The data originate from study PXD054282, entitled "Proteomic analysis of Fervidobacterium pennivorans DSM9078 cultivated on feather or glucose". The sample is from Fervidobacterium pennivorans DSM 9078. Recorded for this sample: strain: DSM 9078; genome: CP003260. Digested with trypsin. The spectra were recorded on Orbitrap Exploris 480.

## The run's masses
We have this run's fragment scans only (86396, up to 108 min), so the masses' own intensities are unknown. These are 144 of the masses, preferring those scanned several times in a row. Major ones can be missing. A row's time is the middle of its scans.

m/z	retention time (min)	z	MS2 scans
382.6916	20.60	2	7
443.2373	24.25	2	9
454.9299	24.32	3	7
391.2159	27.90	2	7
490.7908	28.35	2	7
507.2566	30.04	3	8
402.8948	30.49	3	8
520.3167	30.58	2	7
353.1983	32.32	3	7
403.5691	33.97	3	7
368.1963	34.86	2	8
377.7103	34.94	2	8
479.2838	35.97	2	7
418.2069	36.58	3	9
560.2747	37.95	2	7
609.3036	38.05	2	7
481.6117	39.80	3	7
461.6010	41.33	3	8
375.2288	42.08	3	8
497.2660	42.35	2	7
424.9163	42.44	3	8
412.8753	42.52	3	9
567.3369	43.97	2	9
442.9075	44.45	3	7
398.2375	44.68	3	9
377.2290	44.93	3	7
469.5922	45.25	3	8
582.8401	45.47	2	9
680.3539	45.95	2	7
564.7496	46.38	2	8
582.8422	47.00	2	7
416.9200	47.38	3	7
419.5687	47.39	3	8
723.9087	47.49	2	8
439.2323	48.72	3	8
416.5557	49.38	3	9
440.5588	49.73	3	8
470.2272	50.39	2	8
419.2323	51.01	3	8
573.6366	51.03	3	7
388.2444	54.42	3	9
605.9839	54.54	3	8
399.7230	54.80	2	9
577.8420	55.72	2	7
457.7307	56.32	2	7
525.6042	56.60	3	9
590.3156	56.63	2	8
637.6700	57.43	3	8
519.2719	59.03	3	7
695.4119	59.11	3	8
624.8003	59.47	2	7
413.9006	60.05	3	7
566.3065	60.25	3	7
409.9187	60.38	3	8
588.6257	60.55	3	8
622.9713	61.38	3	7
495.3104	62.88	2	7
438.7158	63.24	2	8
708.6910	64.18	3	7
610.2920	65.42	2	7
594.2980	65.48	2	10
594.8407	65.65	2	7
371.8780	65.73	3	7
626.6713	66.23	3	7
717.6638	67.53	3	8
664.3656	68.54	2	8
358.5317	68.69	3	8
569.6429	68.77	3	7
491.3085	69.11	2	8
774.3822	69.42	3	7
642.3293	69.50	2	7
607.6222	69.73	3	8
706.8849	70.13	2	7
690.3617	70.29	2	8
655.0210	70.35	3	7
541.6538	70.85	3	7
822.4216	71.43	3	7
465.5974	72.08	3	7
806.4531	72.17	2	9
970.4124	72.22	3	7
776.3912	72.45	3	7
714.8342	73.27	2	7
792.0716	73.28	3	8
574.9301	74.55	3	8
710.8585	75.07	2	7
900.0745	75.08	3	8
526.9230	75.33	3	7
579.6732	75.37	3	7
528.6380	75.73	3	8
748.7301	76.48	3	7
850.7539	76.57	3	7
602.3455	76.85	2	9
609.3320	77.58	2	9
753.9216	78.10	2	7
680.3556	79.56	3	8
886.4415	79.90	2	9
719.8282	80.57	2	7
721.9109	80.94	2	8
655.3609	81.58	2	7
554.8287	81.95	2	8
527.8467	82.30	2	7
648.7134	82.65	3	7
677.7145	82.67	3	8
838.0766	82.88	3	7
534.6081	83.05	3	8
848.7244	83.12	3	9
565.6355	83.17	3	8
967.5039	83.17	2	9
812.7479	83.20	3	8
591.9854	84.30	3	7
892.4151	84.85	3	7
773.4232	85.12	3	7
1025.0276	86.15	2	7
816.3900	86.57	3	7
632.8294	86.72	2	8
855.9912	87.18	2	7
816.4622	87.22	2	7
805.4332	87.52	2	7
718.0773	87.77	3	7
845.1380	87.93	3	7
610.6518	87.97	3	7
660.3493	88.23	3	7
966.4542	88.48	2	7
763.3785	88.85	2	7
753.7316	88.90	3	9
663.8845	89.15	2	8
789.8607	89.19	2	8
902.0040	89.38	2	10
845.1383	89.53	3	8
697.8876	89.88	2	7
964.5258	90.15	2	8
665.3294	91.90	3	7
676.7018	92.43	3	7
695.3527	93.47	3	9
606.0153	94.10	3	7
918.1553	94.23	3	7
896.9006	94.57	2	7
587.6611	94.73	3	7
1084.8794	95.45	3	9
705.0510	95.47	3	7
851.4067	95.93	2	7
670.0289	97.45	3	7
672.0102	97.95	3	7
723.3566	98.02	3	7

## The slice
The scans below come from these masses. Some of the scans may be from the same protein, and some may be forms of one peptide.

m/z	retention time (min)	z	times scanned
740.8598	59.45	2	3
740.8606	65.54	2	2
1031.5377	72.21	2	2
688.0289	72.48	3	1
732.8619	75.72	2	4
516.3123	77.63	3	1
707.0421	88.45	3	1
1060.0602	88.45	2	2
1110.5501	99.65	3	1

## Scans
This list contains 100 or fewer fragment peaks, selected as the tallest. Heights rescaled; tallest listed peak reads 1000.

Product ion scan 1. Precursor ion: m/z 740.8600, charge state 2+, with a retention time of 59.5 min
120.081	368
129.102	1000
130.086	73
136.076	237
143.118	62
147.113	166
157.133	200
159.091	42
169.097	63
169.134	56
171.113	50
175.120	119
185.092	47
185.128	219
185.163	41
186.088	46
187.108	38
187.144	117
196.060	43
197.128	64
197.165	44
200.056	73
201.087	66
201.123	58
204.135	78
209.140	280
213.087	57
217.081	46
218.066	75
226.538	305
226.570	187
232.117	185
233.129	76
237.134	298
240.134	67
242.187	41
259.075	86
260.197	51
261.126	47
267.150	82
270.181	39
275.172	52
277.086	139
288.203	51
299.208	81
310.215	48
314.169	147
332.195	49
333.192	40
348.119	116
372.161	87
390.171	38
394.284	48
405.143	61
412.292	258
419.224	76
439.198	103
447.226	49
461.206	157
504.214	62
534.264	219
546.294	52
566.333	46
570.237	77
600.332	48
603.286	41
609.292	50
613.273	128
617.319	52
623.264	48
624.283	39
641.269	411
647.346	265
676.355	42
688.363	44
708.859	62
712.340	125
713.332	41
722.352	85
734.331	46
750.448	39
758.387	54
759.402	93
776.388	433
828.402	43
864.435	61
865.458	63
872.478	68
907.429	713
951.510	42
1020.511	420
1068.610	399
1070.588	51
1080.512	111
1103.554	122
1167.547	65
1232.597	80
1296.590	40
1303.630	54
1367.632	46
Ions assigned: y8 (907.43), y7 (776.39), y9 (1020.51), y6 (647.35), b2 (185.13), y5 (534.26), a2 (157.13), b4 (461.21), b3 (314.17), y10-CH4SO (1103.55), y1 (175.12), int(EM[+15.9949]I-H2O) (372.16), y11-CH4SO (1232.60), y10 (1167.55), precursor-CH4SO^2+ (708.86), y7-H2O (758.39), y12-CH4SO (1303.63), y4 (447.23), y12 (1367.63), y11 (1296.59), y3 (333.19), int(EM[+15.9949]I) (390.17)
Likeliest peptide: IAEM[+15.9949]IMELSNSAR [almost certain, 99%]
Source protein: Methyl-accepting transducer domain-containing protein (Ferpe_1331, H9UD15)

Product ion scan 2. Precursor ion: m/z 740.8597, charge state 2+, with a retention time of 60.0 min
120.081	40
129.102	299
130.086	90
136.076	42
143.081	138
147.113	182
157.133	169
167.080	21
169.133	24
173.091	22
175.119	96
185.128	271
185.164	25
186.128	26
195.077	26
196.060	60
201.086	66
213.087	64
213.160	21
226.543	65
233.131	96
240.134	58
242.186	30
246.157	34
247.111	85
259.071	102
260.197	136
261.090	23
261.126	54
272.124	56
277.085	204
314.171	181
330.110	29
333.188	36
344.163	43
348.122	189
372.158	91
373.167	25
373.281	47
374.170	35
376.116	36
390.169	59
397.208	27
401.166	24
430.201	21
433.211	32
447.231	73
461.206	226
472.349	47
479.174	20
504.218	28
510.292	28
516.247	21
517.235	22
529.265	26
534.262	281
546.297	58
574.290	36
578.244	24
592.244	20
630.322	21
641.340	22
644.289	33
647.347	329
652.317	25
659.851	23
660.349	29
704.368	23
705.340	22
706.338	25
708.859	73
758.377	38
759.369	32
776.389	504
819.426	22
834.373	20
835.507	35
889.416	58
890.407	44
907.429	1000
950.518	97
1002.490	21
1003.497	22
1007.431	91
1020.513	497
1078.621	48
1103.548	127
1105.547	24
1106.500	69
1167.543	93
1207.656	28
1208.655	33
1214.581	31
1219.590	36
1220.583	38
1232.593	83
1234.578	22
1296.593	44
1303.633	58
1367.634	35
Same precursor as scan 1. The peaks in common include that scan's y5, y6, y7, y8, y9, y10, y11 and y12.
Ions assigned: y8 (907.43), y7 (776.39), y9 (1020.51), y6 (647.35), y5 (534.26), b2 (185.13), b4 (461.21), int(EM[+15.9949]) (277.09), int(AEM[+15.9949]) (348.12), b3 (314.17), a2 (157.13), y10-CH4SO (1103.55), int(M[+15.9949]I-CO) (233.13), y1 (175.12), y10 (1167.54), int(EM[+15.9949]I-H2O) (372.16), y11-CH4SO (1232.59), y4 (447.23), precursor-CH4SO^2+ (708.86), int(AE) (201.09), int(EM[+15.9949]I) (390.17), a5 (546.30), y8-H2O (889.42), y12-CH4SO (1303.63), int(M[+15.9949]I) (261.13), y11 (1296.59), y8-NH3 (890.41), y7-H2O (758.38), y3 (333.19), b5 (574.29), y12 (1367.63), y2 (246.16), a4 (433.21), y7-NH3 (759.37), int(AEM[+15.9949]-H2O) (330.11), b5-CH4SO (510.29), b4-CH4SO (397.21), int(ME) (261.09), y9-NH3 (1003.50), y5-NH3 (517.24), int(AE-CO) (173.09), y5-H2O (516.25), y4-NH3 (430.20), y6-NH3 (630.32), b7 (834.37)
Likeliest peptide: IAEM[+15.9949]IMELSNSAR [almost certain, 99%]
Source protein: Methyl-accepting transducer domain-containing protein (Ferpe_1331, H9UD15)

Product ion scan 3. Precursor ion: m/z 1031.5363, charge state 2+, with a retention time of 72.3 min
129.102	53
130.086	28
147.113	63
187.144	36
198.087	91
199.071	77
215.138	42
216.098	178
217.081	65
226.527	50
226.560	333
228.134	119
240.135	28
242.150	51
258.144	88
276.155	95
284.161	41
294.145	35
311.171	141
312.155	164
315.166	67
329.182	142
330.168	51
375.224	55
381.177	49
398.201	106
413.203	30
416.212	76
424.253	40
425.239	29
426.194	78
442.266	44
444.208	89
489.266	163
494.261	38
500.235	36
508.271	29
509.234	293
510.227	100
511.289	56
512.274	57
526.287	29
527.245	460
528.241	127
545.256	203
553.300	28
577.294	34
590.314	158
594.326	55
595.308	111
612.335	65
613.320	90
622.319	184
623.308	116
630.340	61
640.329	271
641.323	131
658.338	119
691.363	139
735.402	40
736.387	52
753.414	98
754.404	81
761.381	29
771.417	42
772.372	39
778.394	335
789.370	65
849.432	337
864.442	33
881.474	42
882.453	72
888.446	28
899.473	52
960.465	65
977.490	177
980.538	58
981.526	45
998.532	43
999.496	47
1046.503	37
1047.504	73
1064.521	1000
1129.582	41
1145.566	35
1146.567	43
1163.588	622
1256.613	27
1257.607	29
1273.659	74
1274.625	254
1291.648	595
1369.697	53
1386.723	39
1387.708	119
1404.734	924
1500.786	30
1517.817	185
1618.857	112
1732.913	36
Ions assigned: y10 (1064.52), y13 (1404.73), y11 (1163.59), y12 (1291.65), b5-H2O (527.25), y8 (849.43), y7 (778.39), b6-H2O (640.33), y12-NH3 (1274.63), b5 (545.26), y14 (1517.82), int(NT) (216.10), y9 (977.49), b3-H2O (312.16), y4 (489.27), y5 (590.31), int(LNT) (329.18), int(LNT-H2O) (311.17), y6 (691.36), b6 (658.34), y13-NH3 (1387.71), int(LN) (228.13), y15 (1618.86), b7-H2O (753.41), y2 (276.16), int(NT-H2O) (198.09), b4 (444.21), y2-H2O (258.14), b7-NH3 (754.40), b4-H2O (426.19), b2-H2O (199.07), a4 (416.21), y10-NH3 (1047.50), b8-NH3 (882.45), int(SLN) (315.17), y9-NH3 (960.47), b2 (217.08), y1 (147.11), a6 (630.34), b9-H2O (980.54), y3 (375.22), y1-H2O (129.10), b8 (899.47), int(LQ) (242.15), b3 (330.17), b9-NH3 (981.53), int(LNTI) (442.27), y11-NH3 (1146.57), b8-H2O (881.47), int(TI) (215.14), b7 (771.42), y13-H2O (1386.72), y10-H2O (1046.50), int(TI-CO) (187.14), y16 (1732.91), y14-NH3 (1500.79), y1-NH3 (130.09)
Likeliest peptide: ESLNTILQVSQASTTNVEK [almost certain, 99%]
Source protein: Methyl-accepting transducer domain-containing protein (Ferpe_1331, H9UD15)

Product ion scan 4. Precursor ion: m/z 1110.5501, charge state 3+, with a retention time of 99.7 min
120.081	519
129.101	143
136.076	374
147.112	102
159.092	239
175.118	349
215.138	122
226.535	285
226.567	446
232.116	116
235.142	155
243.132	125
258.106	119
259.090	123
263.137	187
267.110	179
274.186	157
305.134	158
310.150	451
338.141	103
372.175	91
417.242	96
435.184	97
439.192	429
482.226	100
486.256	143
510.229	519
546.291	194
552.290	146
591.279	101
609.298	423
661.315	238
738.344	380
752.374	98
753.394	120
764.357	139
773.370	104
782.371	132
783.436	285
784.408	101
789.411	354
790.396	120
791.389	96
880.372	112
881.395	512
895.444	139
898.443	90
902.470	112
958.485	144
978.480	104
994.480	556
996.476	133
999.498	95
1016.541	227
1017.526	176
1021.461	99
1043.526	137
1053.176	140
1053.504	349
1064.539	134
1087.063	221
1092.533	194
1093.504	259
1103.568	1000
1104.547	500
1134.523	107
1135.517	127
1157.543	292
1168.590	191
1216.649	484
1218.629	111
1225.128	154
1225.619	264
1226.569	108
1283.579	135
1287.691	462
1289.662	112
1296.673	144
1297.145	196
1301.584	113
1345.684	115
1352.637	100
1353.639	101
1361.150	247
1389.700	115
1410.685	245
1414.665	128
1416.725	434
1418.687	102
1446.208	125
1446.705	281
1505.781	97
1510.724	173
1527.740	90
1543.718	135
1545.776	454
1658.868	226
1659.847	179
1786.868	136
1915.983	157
Ions assigned: y9 (1103.57), b9 (994.48), b5 (510.23), b8 (881.40), precursor-H2O^3+ (1104.55), y10 (1216.65), y11 (1287.69), y13 (1545.78), b3 (310.15), y12 (1416.73), b4 (439.19), b6 (609.30), b7 (738.34), Y immonium (136.08), y6 (789.41), y1 (175.12), b10 (1157.54), y25^2+ M+1 (1446.71), y23^2+ (1361.15), y24^2+ (1410.69), y5 (661.32), y8 (1016.54), y14 (1658.87), y19^2+ (1087.06), y4 (546.29), y20^2+ (1168.59), int(HE) (267.11), y26^2+ (1510.72), y16 (1915.98), y21^2+ (1225.13), y9^2+ (552.29), y22^2+ (1296.67), y16^2+ (958.49), int(IKDE) (486.26), y18^2+ (1043.53), b12-H2O (1283.58), b14 (1543.72), b13 (1414.67), int(IE) (243.13), y25^2+ (1446.21), int(EE) (259.09), int(IE-CO) (215.14), int(EQ) (258.11), b12 (1301.58), b11-H2O (1226.57), b6-H2O (591.28), y23-NH3^2+ (1352.64), y3 (417.24), y8-NH3 (999.50), int(VEE[+14.0157]) (372.18), y13-H2O (1527.74)
Likeliest peptide: TAHEAVEE[+14.0157]LYSGIEQLEEAISNIKDEIER [highly likely, 85%]; alternatively TAHEAVE[+14.0157]ELYSGIEQLEEAISNIKDEIER [less likely, 5%]
Localization is not certain.
Source protein: Methyl-accepting transducer domain-containing protein (Ferpe_1331, H9UD15)

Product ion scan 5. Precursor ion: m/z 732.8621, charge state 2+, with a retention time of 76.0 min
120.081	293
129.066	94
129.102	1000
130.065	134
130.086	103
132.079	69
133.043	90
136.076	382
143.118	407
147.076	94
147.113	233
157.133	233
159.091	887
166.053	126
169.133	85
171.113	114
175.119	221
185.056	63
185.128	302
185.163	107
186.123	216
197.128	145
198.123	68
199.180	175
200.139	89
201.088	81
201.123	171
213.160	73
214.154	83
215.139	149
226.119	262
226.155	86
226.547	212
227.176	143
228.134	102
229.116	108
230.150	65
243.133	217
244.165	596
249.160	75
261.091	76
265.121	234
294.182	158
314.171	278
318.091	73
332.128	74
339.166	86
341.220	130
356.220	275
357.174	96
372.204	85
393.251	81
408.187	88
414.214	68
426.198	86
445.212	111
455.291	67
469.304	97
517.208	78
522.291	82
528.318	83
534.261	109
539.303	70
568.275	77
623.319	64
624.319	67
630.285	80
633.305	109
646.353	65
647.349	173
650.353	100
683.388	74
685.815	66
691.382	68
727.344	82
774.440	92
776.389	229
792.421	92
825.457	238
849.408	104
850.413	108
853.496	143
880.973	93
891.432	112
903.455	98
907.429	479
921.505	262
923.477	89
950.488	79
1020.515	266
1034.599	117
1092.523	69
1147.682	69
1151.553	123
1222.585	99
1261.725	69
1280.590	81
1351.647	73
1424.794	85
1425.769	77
Compared with scan 2, this peptide measures about 16.00 Da lighter. Recurring here: that scan's b2, b3, y1, y5, y6, y7, y8 and y9. Moved by the same mass: that scan's b4 to 445.21, y10 to 1151.55, y11 to 1280.59.
Ions assigned: y8 (907.43), b2 (185.13), b3 (314.17), y9 (1020.52), a2 (157.13), y7 (776.39), y1 (175.12), y6 (647.35), y10 (1151.55), b4 (445.21), y5 (534.26), y11 (1280.59)
Likeliest peptide: IAEMIMELSNSAR [almost certain, 99%]
Source protein: Methyl-accepting transducer domain-containing protein (Ferpe_1331, H9UD15)

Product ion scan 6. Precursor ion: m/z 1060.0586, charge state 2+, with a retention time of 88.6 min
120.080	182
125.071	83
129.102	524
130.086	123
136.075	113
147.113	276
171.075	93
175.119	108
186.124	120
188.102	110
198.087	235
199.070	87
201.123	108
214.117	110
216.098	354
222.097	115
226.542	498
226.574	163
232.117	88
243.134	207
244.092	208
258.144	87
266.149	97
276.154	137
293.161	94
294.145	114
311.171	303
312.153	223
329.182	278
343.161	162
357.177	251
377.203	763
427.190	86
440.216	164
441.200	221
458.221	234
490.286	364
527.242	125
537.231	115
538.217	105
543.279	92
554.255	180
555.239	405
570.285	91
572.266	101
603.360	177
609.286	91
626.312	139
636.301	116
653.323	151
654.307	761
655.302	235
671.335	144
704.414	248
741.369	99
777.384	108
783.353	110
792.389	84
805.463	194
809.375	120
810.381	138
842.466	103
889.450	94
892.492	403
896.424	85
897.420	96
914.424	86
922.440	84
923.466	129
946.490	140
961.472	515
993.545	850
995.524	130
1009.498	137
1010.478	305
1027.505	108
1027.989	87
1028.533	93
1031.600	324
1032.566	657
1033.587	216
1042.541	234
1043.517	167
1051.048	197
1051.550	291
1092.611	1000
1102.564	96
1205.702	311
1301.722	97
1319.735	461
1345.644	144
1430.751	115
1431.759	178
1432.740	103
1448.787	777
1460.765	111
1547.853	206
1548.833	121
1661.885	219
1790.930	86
Ions assigned: y10 (1092.61), y9 (993.55), y13 (1448.79), y3 (377.20), b6-NH3 (654.31), y1-H2O (129.10), y12 (1319.74), b5-NH3 (555.24), y8 (892.49), y4 (490.29), b2 (216.10), y11 (1205.70), b9-NH3 (1010.48), b3-H2O (311.17), precursor-NH3^2+ (1051.55), b3 (329.18), y1 (147.11), int(LEN) (357.18), y6 (704.41), b2-H2O (198.09), b4 (458.22), b3-NH3 (312.15), b4-NH3 (441.20), y15 (1661.89), int(EN) (244.09), int(LE) (243.13), y14 (1547.85), precursor-H2O^2+ (1051.05), y7 (805.46), b5-H2O (554.26), y13-NH3 (1431.76), b4-H2O (440.22), int(ENV) (343.16), b6-H2O (653.32), b6 (671.34), b9-H2O (1009.50), y2 (276.15), y1-NH3 (130.09), int(NV-CO) (186.12), y13-H2O (1430.75), int(NV) (214.12), a2 (188.10), b7-NH3 (783.35), int(SL) (201.12), b9 (1027.51), b5 (572.27), y12-H2O (1301.72), b2-NH3 (199.07), y2-H2O (258.14), b8 (914.42), y16 (1790.93)
Likeliest peptide: QSLENVENIVTSTTLITEK [almost certain, 99%]
Source protein: Methyl-accepting transducer domain-containing protein (Ferpe_1331, H9UD15)

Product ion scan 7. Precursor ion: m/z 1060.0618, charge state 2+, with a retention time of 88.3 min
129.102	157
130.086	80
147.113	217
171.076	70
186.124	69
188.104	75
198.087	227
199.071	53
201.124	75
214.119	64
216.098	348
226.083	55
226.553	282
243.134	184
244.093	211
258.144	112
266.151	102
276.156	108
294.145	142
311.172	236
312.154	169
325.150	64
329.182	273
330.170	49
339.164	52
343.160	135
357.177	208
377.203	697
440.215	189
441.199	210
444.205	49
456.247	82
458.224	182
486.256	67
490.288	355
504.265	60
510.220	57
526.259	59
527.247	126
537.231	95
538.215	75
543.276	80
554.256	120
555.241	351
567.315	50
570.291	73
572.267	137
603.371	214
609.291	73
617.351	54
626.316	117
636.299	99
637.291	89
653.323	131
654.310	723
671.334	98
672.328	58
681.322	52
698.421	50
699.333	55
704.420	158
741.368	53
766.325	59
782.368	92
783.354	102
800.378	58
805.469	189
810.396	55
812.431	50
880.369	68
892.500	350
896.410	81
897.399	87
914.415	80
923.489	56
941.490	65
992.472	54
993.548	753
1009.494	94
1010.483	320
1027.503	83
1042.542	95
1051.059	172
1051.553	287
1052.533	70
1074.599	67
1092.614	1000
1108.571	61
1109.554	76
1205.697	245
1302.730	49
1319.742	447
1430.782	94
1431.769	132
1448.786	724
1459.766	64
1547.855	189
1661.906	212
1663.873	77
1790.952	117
The same precursor as scan 6 and at about the same time. The peaks in common include that scan's y9, y10, y11, y12, y13, y14, y15 and y16.
Ions assigned: y10 (1092.61), y9 (993.55), y13 (1448.79), b6-NH3 (654.31), y3 (377.20), y12 (1319.74), y4 (490.29), b5-NH3 (555.24), y8 (892.50), b2 (216.10), b9-NH3 (1010.48), precursor-NH3^2+ (1051.55), b3 (329.18), y11 (1205.70), b3-H2O (311.17), b2-H2O (198.09), y1 (147.11), y5 (603.37), y15 (1661.91), int(EN) (244.09), b4-NH3 (441.20), int(LEN) (357.18), y14 (1547.86), b4-H2O (440.22), y7 (805.47), int(LE) (243.13), b4 (458.22), precursor-H2O^2+ (1051.06), b3-NH3 (312.15), y6 (704.42), y1-H2O (129.10), b5 (572.27), int(ENV) (343.16), y13-NH3 (1431.77), b6-H2O (653.32), b5-H2O (554.26), y16 (1790.95), y2-H2O (258.14), y2 (276.16), b7-NH3 (783.35), b6 (671.33), b9-H2O (1009.49), y13-H2O (1430.78), b7-H2O (782.37), b8-NH3 (897.40), b9 (1027.50), int(LENV) (456.25), b8-H2O (896.41), b8 (914.42), y1-NH3 (130.09), b10-NH3 (1109.55), int(SL) (201.12), a2 (188.10), int(NV-CO) (186.12), y10-H2O (1074.60), int(ENV-H2O) (325.15), int(NV) (214.12), b10-H2O (1108.57), b7 (800.38), int(EN-H2O) (226.08), b2-NH3 (199.07), int(LEN-H2O) (339.16)
Likeliest peptide: QSLENVENIVTSTTLITEK [almost certain, 99%]
Source protein: Methyl-accepting transducer domain-containing protein (Ferpe_1331, H9UD15)

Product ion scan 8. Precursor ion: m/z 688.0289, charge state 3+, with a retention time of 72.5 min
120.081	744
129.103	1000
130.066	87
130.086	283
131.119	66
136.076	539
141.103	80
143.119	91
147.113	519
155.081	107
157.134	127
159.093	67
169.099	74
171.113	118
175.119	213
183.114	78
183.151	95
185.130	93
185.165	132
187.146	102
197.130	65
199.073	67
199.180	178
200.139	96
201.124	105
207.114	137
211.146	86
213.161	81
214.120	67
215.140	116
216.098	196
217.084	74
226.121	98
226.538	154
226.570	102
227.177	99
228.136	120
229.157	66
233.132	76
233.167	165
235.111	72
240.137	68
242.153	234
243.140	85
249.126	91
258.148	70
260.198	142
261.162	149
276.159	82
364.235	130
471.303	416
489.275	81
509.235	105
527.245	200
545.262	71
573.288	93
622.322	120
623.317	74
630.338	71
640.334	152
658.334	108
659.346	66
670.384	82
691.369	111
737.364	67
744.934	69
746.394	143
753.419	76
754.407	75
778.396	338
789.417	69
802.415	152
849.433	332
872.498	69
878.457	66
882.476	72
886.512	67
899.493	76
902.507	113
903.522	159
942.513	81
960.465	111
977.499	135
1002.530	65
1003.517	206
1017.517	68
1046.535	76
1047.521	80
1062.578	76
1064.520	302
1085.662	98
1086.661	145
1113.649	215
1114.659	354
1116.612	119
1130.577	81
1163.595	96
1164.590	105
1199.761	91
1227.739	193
Same neutral mass as scan 3, in a different charge state and at about the same time. Recurring here: scan 3's y2, y4, y6, y7, y8, y9, y10 and y11.
Ions assigned: y1-H2O (129.10), y1 (147.11), y7 (778.40), y8 (849.43), y10 (1064.52), y1-NH3 (130.09), b5-H2O (527.25), b6-H2O (640.33), y9 (977.50), y9-NH3 (960.47), y6 (691.37), b6 (658.33), y11 M+1 (1164.59), y11 (1163.60), y5-NH3 (573.29), y2-NH3^2+ (130.07), y2 (276.16), y4 (489.28), y10-NH3 (1047.52), y10-H2O (1046.54), b7-H2O (753.42), b8 (899.49), b7-NH3 (754.41), b2 (217.08), b8-NH3 (882.48), b5 (545.26), y2-H2O (258.15), b2-H2O (199.07)
Likeliest peptide: ESLNTILQVSQASTTNVEK [almost certain, 99%]
Source protein: Methyl-accepting transducer domain-containing protein (Ferpe_1331, H9UD15)

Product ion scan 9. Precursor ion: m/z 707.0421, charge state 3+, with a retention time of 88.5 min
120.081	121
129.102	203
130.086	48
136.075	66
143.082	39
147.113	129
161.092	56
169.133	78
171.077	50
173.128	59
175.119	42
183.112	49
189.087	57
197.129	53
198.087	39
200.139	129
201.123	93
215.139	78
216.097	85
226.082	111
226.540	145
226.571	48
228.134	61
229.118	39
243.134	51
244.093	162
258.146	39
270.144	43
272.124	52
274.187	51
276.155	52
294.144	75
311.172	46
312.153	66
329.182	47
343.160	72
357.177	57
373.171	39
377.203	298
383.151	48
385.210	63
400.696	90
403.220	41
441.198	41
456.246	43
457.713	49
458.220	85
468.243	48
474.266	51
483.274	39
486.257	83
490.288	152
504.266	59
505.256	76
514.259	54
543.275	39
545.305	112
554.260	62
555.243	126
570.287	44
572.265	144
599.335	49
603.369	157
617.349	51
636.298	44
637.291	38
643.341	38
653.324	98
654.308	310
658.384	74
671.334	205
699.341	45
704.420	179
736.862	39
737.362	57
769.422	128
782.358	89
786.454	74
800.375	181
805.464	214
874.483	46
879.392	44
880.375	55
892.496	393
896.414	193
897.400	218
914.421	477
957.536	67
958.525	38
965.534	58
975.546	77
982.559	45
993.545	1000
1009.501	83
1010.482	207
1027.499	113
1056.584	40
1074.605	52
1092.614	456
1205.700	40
The same neutral mass as scan 6, at another charge and at about the same time. The peaks in common include scan 6's y3, y4, y6, y7, y8, y9, y10 and y11.
Ions assigned: y9 (993.55), b8 (914.42), y10 (1092.61), y8 (892.50), b6-NH3 (654.31), y3 (377.20), b8-NH3 (897.40), y7 (805.46), b9-NH3 (1010.48), b6 (671.33), y1-H2O (129.10), b8-H2O (896.41), b7 (800.38), y6 (704.42), int(EN) (244.09), y5 (603.37), y4 (490.29), b5 (572.27), y1 (147.11), int(NI-CO) (200.14), b5-NH3 (555.24), b9 (1027.50), int(EN-H2O) (226.08), b6-H2O (653.32), int(SL) (201.12), b7-H2O (782.36), b2 (216.10), b4 (458.22), b9-H2O (1009.50), int(TL) (215.14), y9-H2O (975.55), int(ENV) (343.16), b3-NH3 (312.15), b5-H2O (554.26), int(NI) (228.13), int(SL-CO) (173.13), int(TS) (189.09), int(LEN) (357.18), int(TS-CO) (161.09), int(TL-H2O) (197.13), y2 (276.16), y10-H2O (1074.61), int(LE) (243.13), int(TS-H2O) (171.08), int(SL-H2O) (183.11), y1-NH3 (130.09), b3 (329.18), y8-H2O (874.48), b3-H2O (311.17), int(LENV) (456.25), int(STTL) (403.22), b4-NH3 (441.20), y11 (1205.70), int(VE) (229.12), b2-H2O (198.09), y2-H2O (258.15), a6 (643.34)
Likeliest peptide: QSLENVENIVTSTTLITEK [almost certain, 99%]
Source protein: Methyl-accepting transducer domain-containing protein (Ferpe_1331, H9UD15)

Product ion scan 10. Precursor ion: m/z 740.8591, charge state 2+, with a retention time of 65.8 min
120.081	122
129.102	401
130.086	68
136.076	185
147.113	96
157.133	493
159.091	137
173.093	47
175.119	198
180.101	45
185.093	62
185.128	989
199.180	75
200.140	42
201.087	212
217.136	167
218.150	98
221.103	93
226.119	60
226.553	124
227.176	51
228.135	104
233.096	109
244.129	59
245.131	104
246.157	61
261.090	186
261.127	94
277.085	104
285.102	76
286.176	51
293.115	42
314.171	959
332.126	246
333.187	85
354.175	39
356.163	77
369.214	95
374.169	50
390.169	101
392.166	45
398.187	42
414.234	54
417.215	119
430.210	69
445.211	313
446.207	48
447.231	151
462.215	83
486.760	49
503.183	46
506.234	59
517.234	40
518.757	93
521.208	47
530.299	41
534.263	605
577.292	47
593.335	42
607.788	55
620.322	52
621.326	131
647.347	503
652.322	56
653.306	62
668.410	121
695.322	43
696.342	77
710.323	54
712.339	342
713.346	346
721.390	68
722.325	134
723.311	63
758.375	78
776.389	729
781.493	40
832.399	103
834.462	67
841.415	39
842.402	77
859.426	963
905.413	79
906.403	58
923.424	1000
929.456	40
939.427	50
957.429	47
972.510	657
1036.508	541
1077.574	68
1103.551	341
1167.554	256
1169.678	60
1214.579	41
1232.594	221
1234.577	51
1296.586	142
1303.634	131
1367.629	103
Same precursor as scan 2, but 6 min later. A modification may sit on another residue here, which would move the fragments between the two sites. Recurring here: that scan's y3, y4, y5, y6, y7, y10, y11 and y12.
Ions assigned: y8 (923.42), b2 (185.13), y8-CH4SO (859.43), b3 (314.17), y7 (776.39), y9-CH4SO (972.51), y5 (534.26), y9 (1036.51), y6 (647.35), a2 (157.13), y10-CH4SO (1103.55), b4 (445.21), y10 (1167.55), int(AEM) (332.13), y11-CH4SO (1232.59), int(AE) (201.09), y1 (175.12), int(EM) (261.09), int(MI-CO) (217.14), y4 (447.23), y11 (1296.59), y12-CH4SO (1303.63), a4 (417.22), int(EM-CO) (233.10), int(M[+15.9949]E) (277.09), int(MI) (245.13), y12 (1367.63), int(IM[+15.9949]E) (390.17), int(IM[+15.9949]) (261.13), y9^2+ (518.76), y3 (333.19), y8^2+ (462.22), y8-H2O (905.41), y7-H2O (758.38), y2 (246.16), y8-NH3 (906.40), a3 (286.18), y9-CH4SO^2+ (486.76), int(EMIM[+15.9949]) (521.21), int(AE-CO) (173.09), int(MIM[+15.9949]) (392.17), y5-NH3 (517.23)
Likeliest peptide: IAEMIM[+15.9949]ELSNSAR [almost certain, 99%]
Source protein: Methyl-accepting transducer domain-containing protein (Ferpe_1331, H9UD15)

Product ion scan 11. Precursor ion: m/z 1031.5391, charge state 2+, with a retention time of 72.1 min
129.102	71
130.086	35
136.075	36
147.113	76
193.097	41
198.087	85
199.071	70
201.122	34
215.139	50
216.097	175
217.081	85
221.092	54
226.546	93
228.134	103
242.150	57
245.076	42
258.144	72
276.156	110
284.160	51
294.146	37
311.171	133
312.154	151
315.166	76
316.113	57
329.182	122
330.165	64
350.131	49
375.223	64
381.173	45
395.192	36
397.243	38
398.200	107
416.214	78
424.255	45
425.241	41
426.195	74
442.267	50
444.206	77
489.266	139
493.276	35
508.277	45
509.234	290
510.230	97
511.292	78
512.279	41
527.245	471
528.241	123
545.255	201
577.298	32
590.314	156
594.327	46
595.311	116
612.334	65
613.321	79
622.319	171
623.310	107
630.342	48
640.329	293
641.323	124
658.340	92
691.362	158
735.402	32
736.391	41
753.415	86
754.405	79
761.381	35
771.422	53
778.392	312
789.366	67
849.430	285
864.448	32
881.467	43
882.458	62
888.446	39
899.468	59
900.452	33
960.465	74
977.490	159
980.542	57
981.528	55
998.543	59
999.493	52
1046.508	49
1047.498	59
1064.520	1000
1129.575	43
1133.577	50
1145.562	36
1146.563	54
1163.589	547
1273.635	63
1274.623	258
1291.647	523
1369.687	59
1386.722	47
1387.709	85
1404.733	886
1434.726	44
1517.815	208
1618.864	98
The same neutral mass as scan 8, at another charge and at about the same time. Shared peaks include that scan's y2, y4, y6, y7, y8, y9, y10 and y11.
Ions assigned: y10 (1064.52), y13 (1404.73), y11 (1163.59), y12 (1291.65), b5-H2O (527.25), y7 (778.39), b6-H2O (640.33), y8 (849.43), y12-NH3 (1274.62), y14 (1517.82), b5 (545.26), int(NT) (216.10), y9 (977.49), y6 (691.36), y5 (590.31), b3-H2O (312.15), y4 (489.27), int(LNT-H2O) (311.17), int(LNT) (329.18), y2 (276.16), int(LN) (228.13), y15 (1618.86), b6 (658.34), b7-H2O (753.42), y13-NH3 (1387.71), b2 (217.08), int(NT-H2O) (198.09), a4 (416.21), b4 (444.21), y1 (147.11), int(SLN) (315.17), y9-NH3 (960.47), b4-H2O (426.20), y2-H2O (258.14), y1-H2O (129.10), b2-H2O (199.07), y3 (375.22), b3 (330.17), y12-H2O (1273.64), b8-NH3 (882.46), y10-NH3 (1047.50), b9 (998.54), int(LQ) (242.15), b9-H2O (980.54), b9-NH3 (981.53), y11-NH3 (1146.56), b7 (771.42), int(TI) (215.14), int(LNTI) (442.27), y10-H2O (1046.51), a6 (630.34), y13-H2O (1386.72), b8-H2O (881.47), y1-NH3 (130.09), int(SL) (201.12)
Likeliest peptide: ESLNTILQVSQASTTNVEK [almost certain, 99%]
Source protein: Methyl-accepting transducer domain-containing protein (Ferpe_1331, H9UD15)

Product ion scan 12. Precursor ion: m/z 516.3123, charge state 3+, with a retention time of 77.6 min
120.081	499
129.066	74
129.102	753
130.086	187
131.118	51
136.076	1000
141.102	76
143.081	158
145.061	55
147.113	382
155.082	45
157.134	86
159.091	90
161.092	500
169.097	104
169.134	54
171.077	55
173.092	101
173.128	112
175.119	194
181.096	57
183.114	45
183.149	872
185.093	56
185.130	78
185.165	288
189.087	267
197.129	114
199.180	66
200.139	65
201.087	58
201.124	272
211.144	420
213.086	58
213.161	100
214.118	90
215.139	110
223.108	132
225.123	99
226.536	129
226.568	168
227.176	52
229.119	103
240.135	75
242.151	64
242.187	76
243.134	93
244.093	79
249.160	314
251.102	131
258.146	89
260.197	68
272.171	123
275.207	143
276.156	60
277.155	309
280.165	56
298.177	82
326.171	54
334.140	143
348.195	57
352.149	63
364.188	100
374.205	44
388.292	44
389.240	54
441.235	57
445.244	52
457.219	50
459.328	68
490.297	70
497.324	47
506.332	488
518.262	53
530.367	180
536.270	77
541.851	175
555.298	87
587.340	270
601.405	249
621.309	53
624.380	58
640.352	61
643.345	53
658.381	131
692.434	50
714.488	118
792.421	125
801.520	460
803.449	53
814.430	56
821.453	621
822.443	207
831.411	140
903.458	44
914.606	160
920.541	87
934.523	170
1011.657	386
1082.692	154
Ions assigned: Y immonium (136.08), y1-H2O (129.10), a2 (161.09), y10^2+ (506.33), y8 (801.52), y10 (1011.66), y1 (147.11), b2 (189.09), y6 (601.41), y1-NH3 (130.09), y5 (530.37), y11^2+ (541.85), y9 (914.61), y11 (1082.69), y2 (275.21), b3-H2O (334.14), y7 (714.49), int(SYL) (364.19), int(AAA) (214.12), int(PLS) (298.18), b5 (536.27), y4 (459.33), b3 (352.15), int(YLA) (348.20), int(PLS-H2O) (280.17), b2-H2O (171.08), b5-H2O (518.26), int(YLAP) (445.24), y10-H2O^2+ (497.32), y3 (388.29)
Likeliest peptide: TSYLAPLSLAAALKK [almost certain, 99%]
Source protein: L-aspartate dehydrogenase (nadX, H9UE52)

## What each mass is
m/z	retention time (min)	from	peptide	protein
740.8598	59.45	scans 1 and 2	IAEM[+15.9949]IMELSNSAR	Methyl-accepting transducer domain-containing protein (H9UD15)
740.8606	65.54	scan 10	IAEMIM[+15.9949]ELSNSAR	Methyl-accepting transducer domain-containing protein (H9UD15)
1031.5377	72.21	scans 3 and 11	ESLNTILQVSQASTTNVEK	Methyl-accepting transducer domain-containing protein (H9UD15)
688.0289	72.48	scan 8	ESLNTILQVSQASTTNVEK	Methyl-accepting transducer domain-containing protein (H9UD15)
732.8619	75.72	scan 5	IAEMIMELSNSAR	Methyl-accepting transducer domain-containing protein (H9UD15)
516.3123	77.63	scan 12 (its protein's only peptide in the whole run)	TSYLAPLSLAAALKK	nadX (rests on one peptide)
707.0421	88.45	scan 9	QSLENVENIVTSTTLITEK	Methyl-accepting transducer domain-containing protein (H9UD15)
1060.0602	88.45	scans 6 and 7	QSLENVENIVTSTTLITEK	Methyl-accepting transducer domain-containing protein (H9UD15)
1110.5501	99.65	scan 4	TAHEAVEE[+14.0157]LYSGIEQLEEAISNIKDEIER (site uncertain)	Methyl-accepting transducer domain-containing protein (H9UD15)

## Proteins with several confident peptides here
- Scans 1, 2, 3, 4, 5, 6, 7, 8, 9, 10 and 11: 4 peptides of Methyl-accepting transducer domain-containing protein (Ferpe_1331, H9UD15). These scans cover residues 310-322, 330-348, 358-376 and 383-411 of its 421 residues.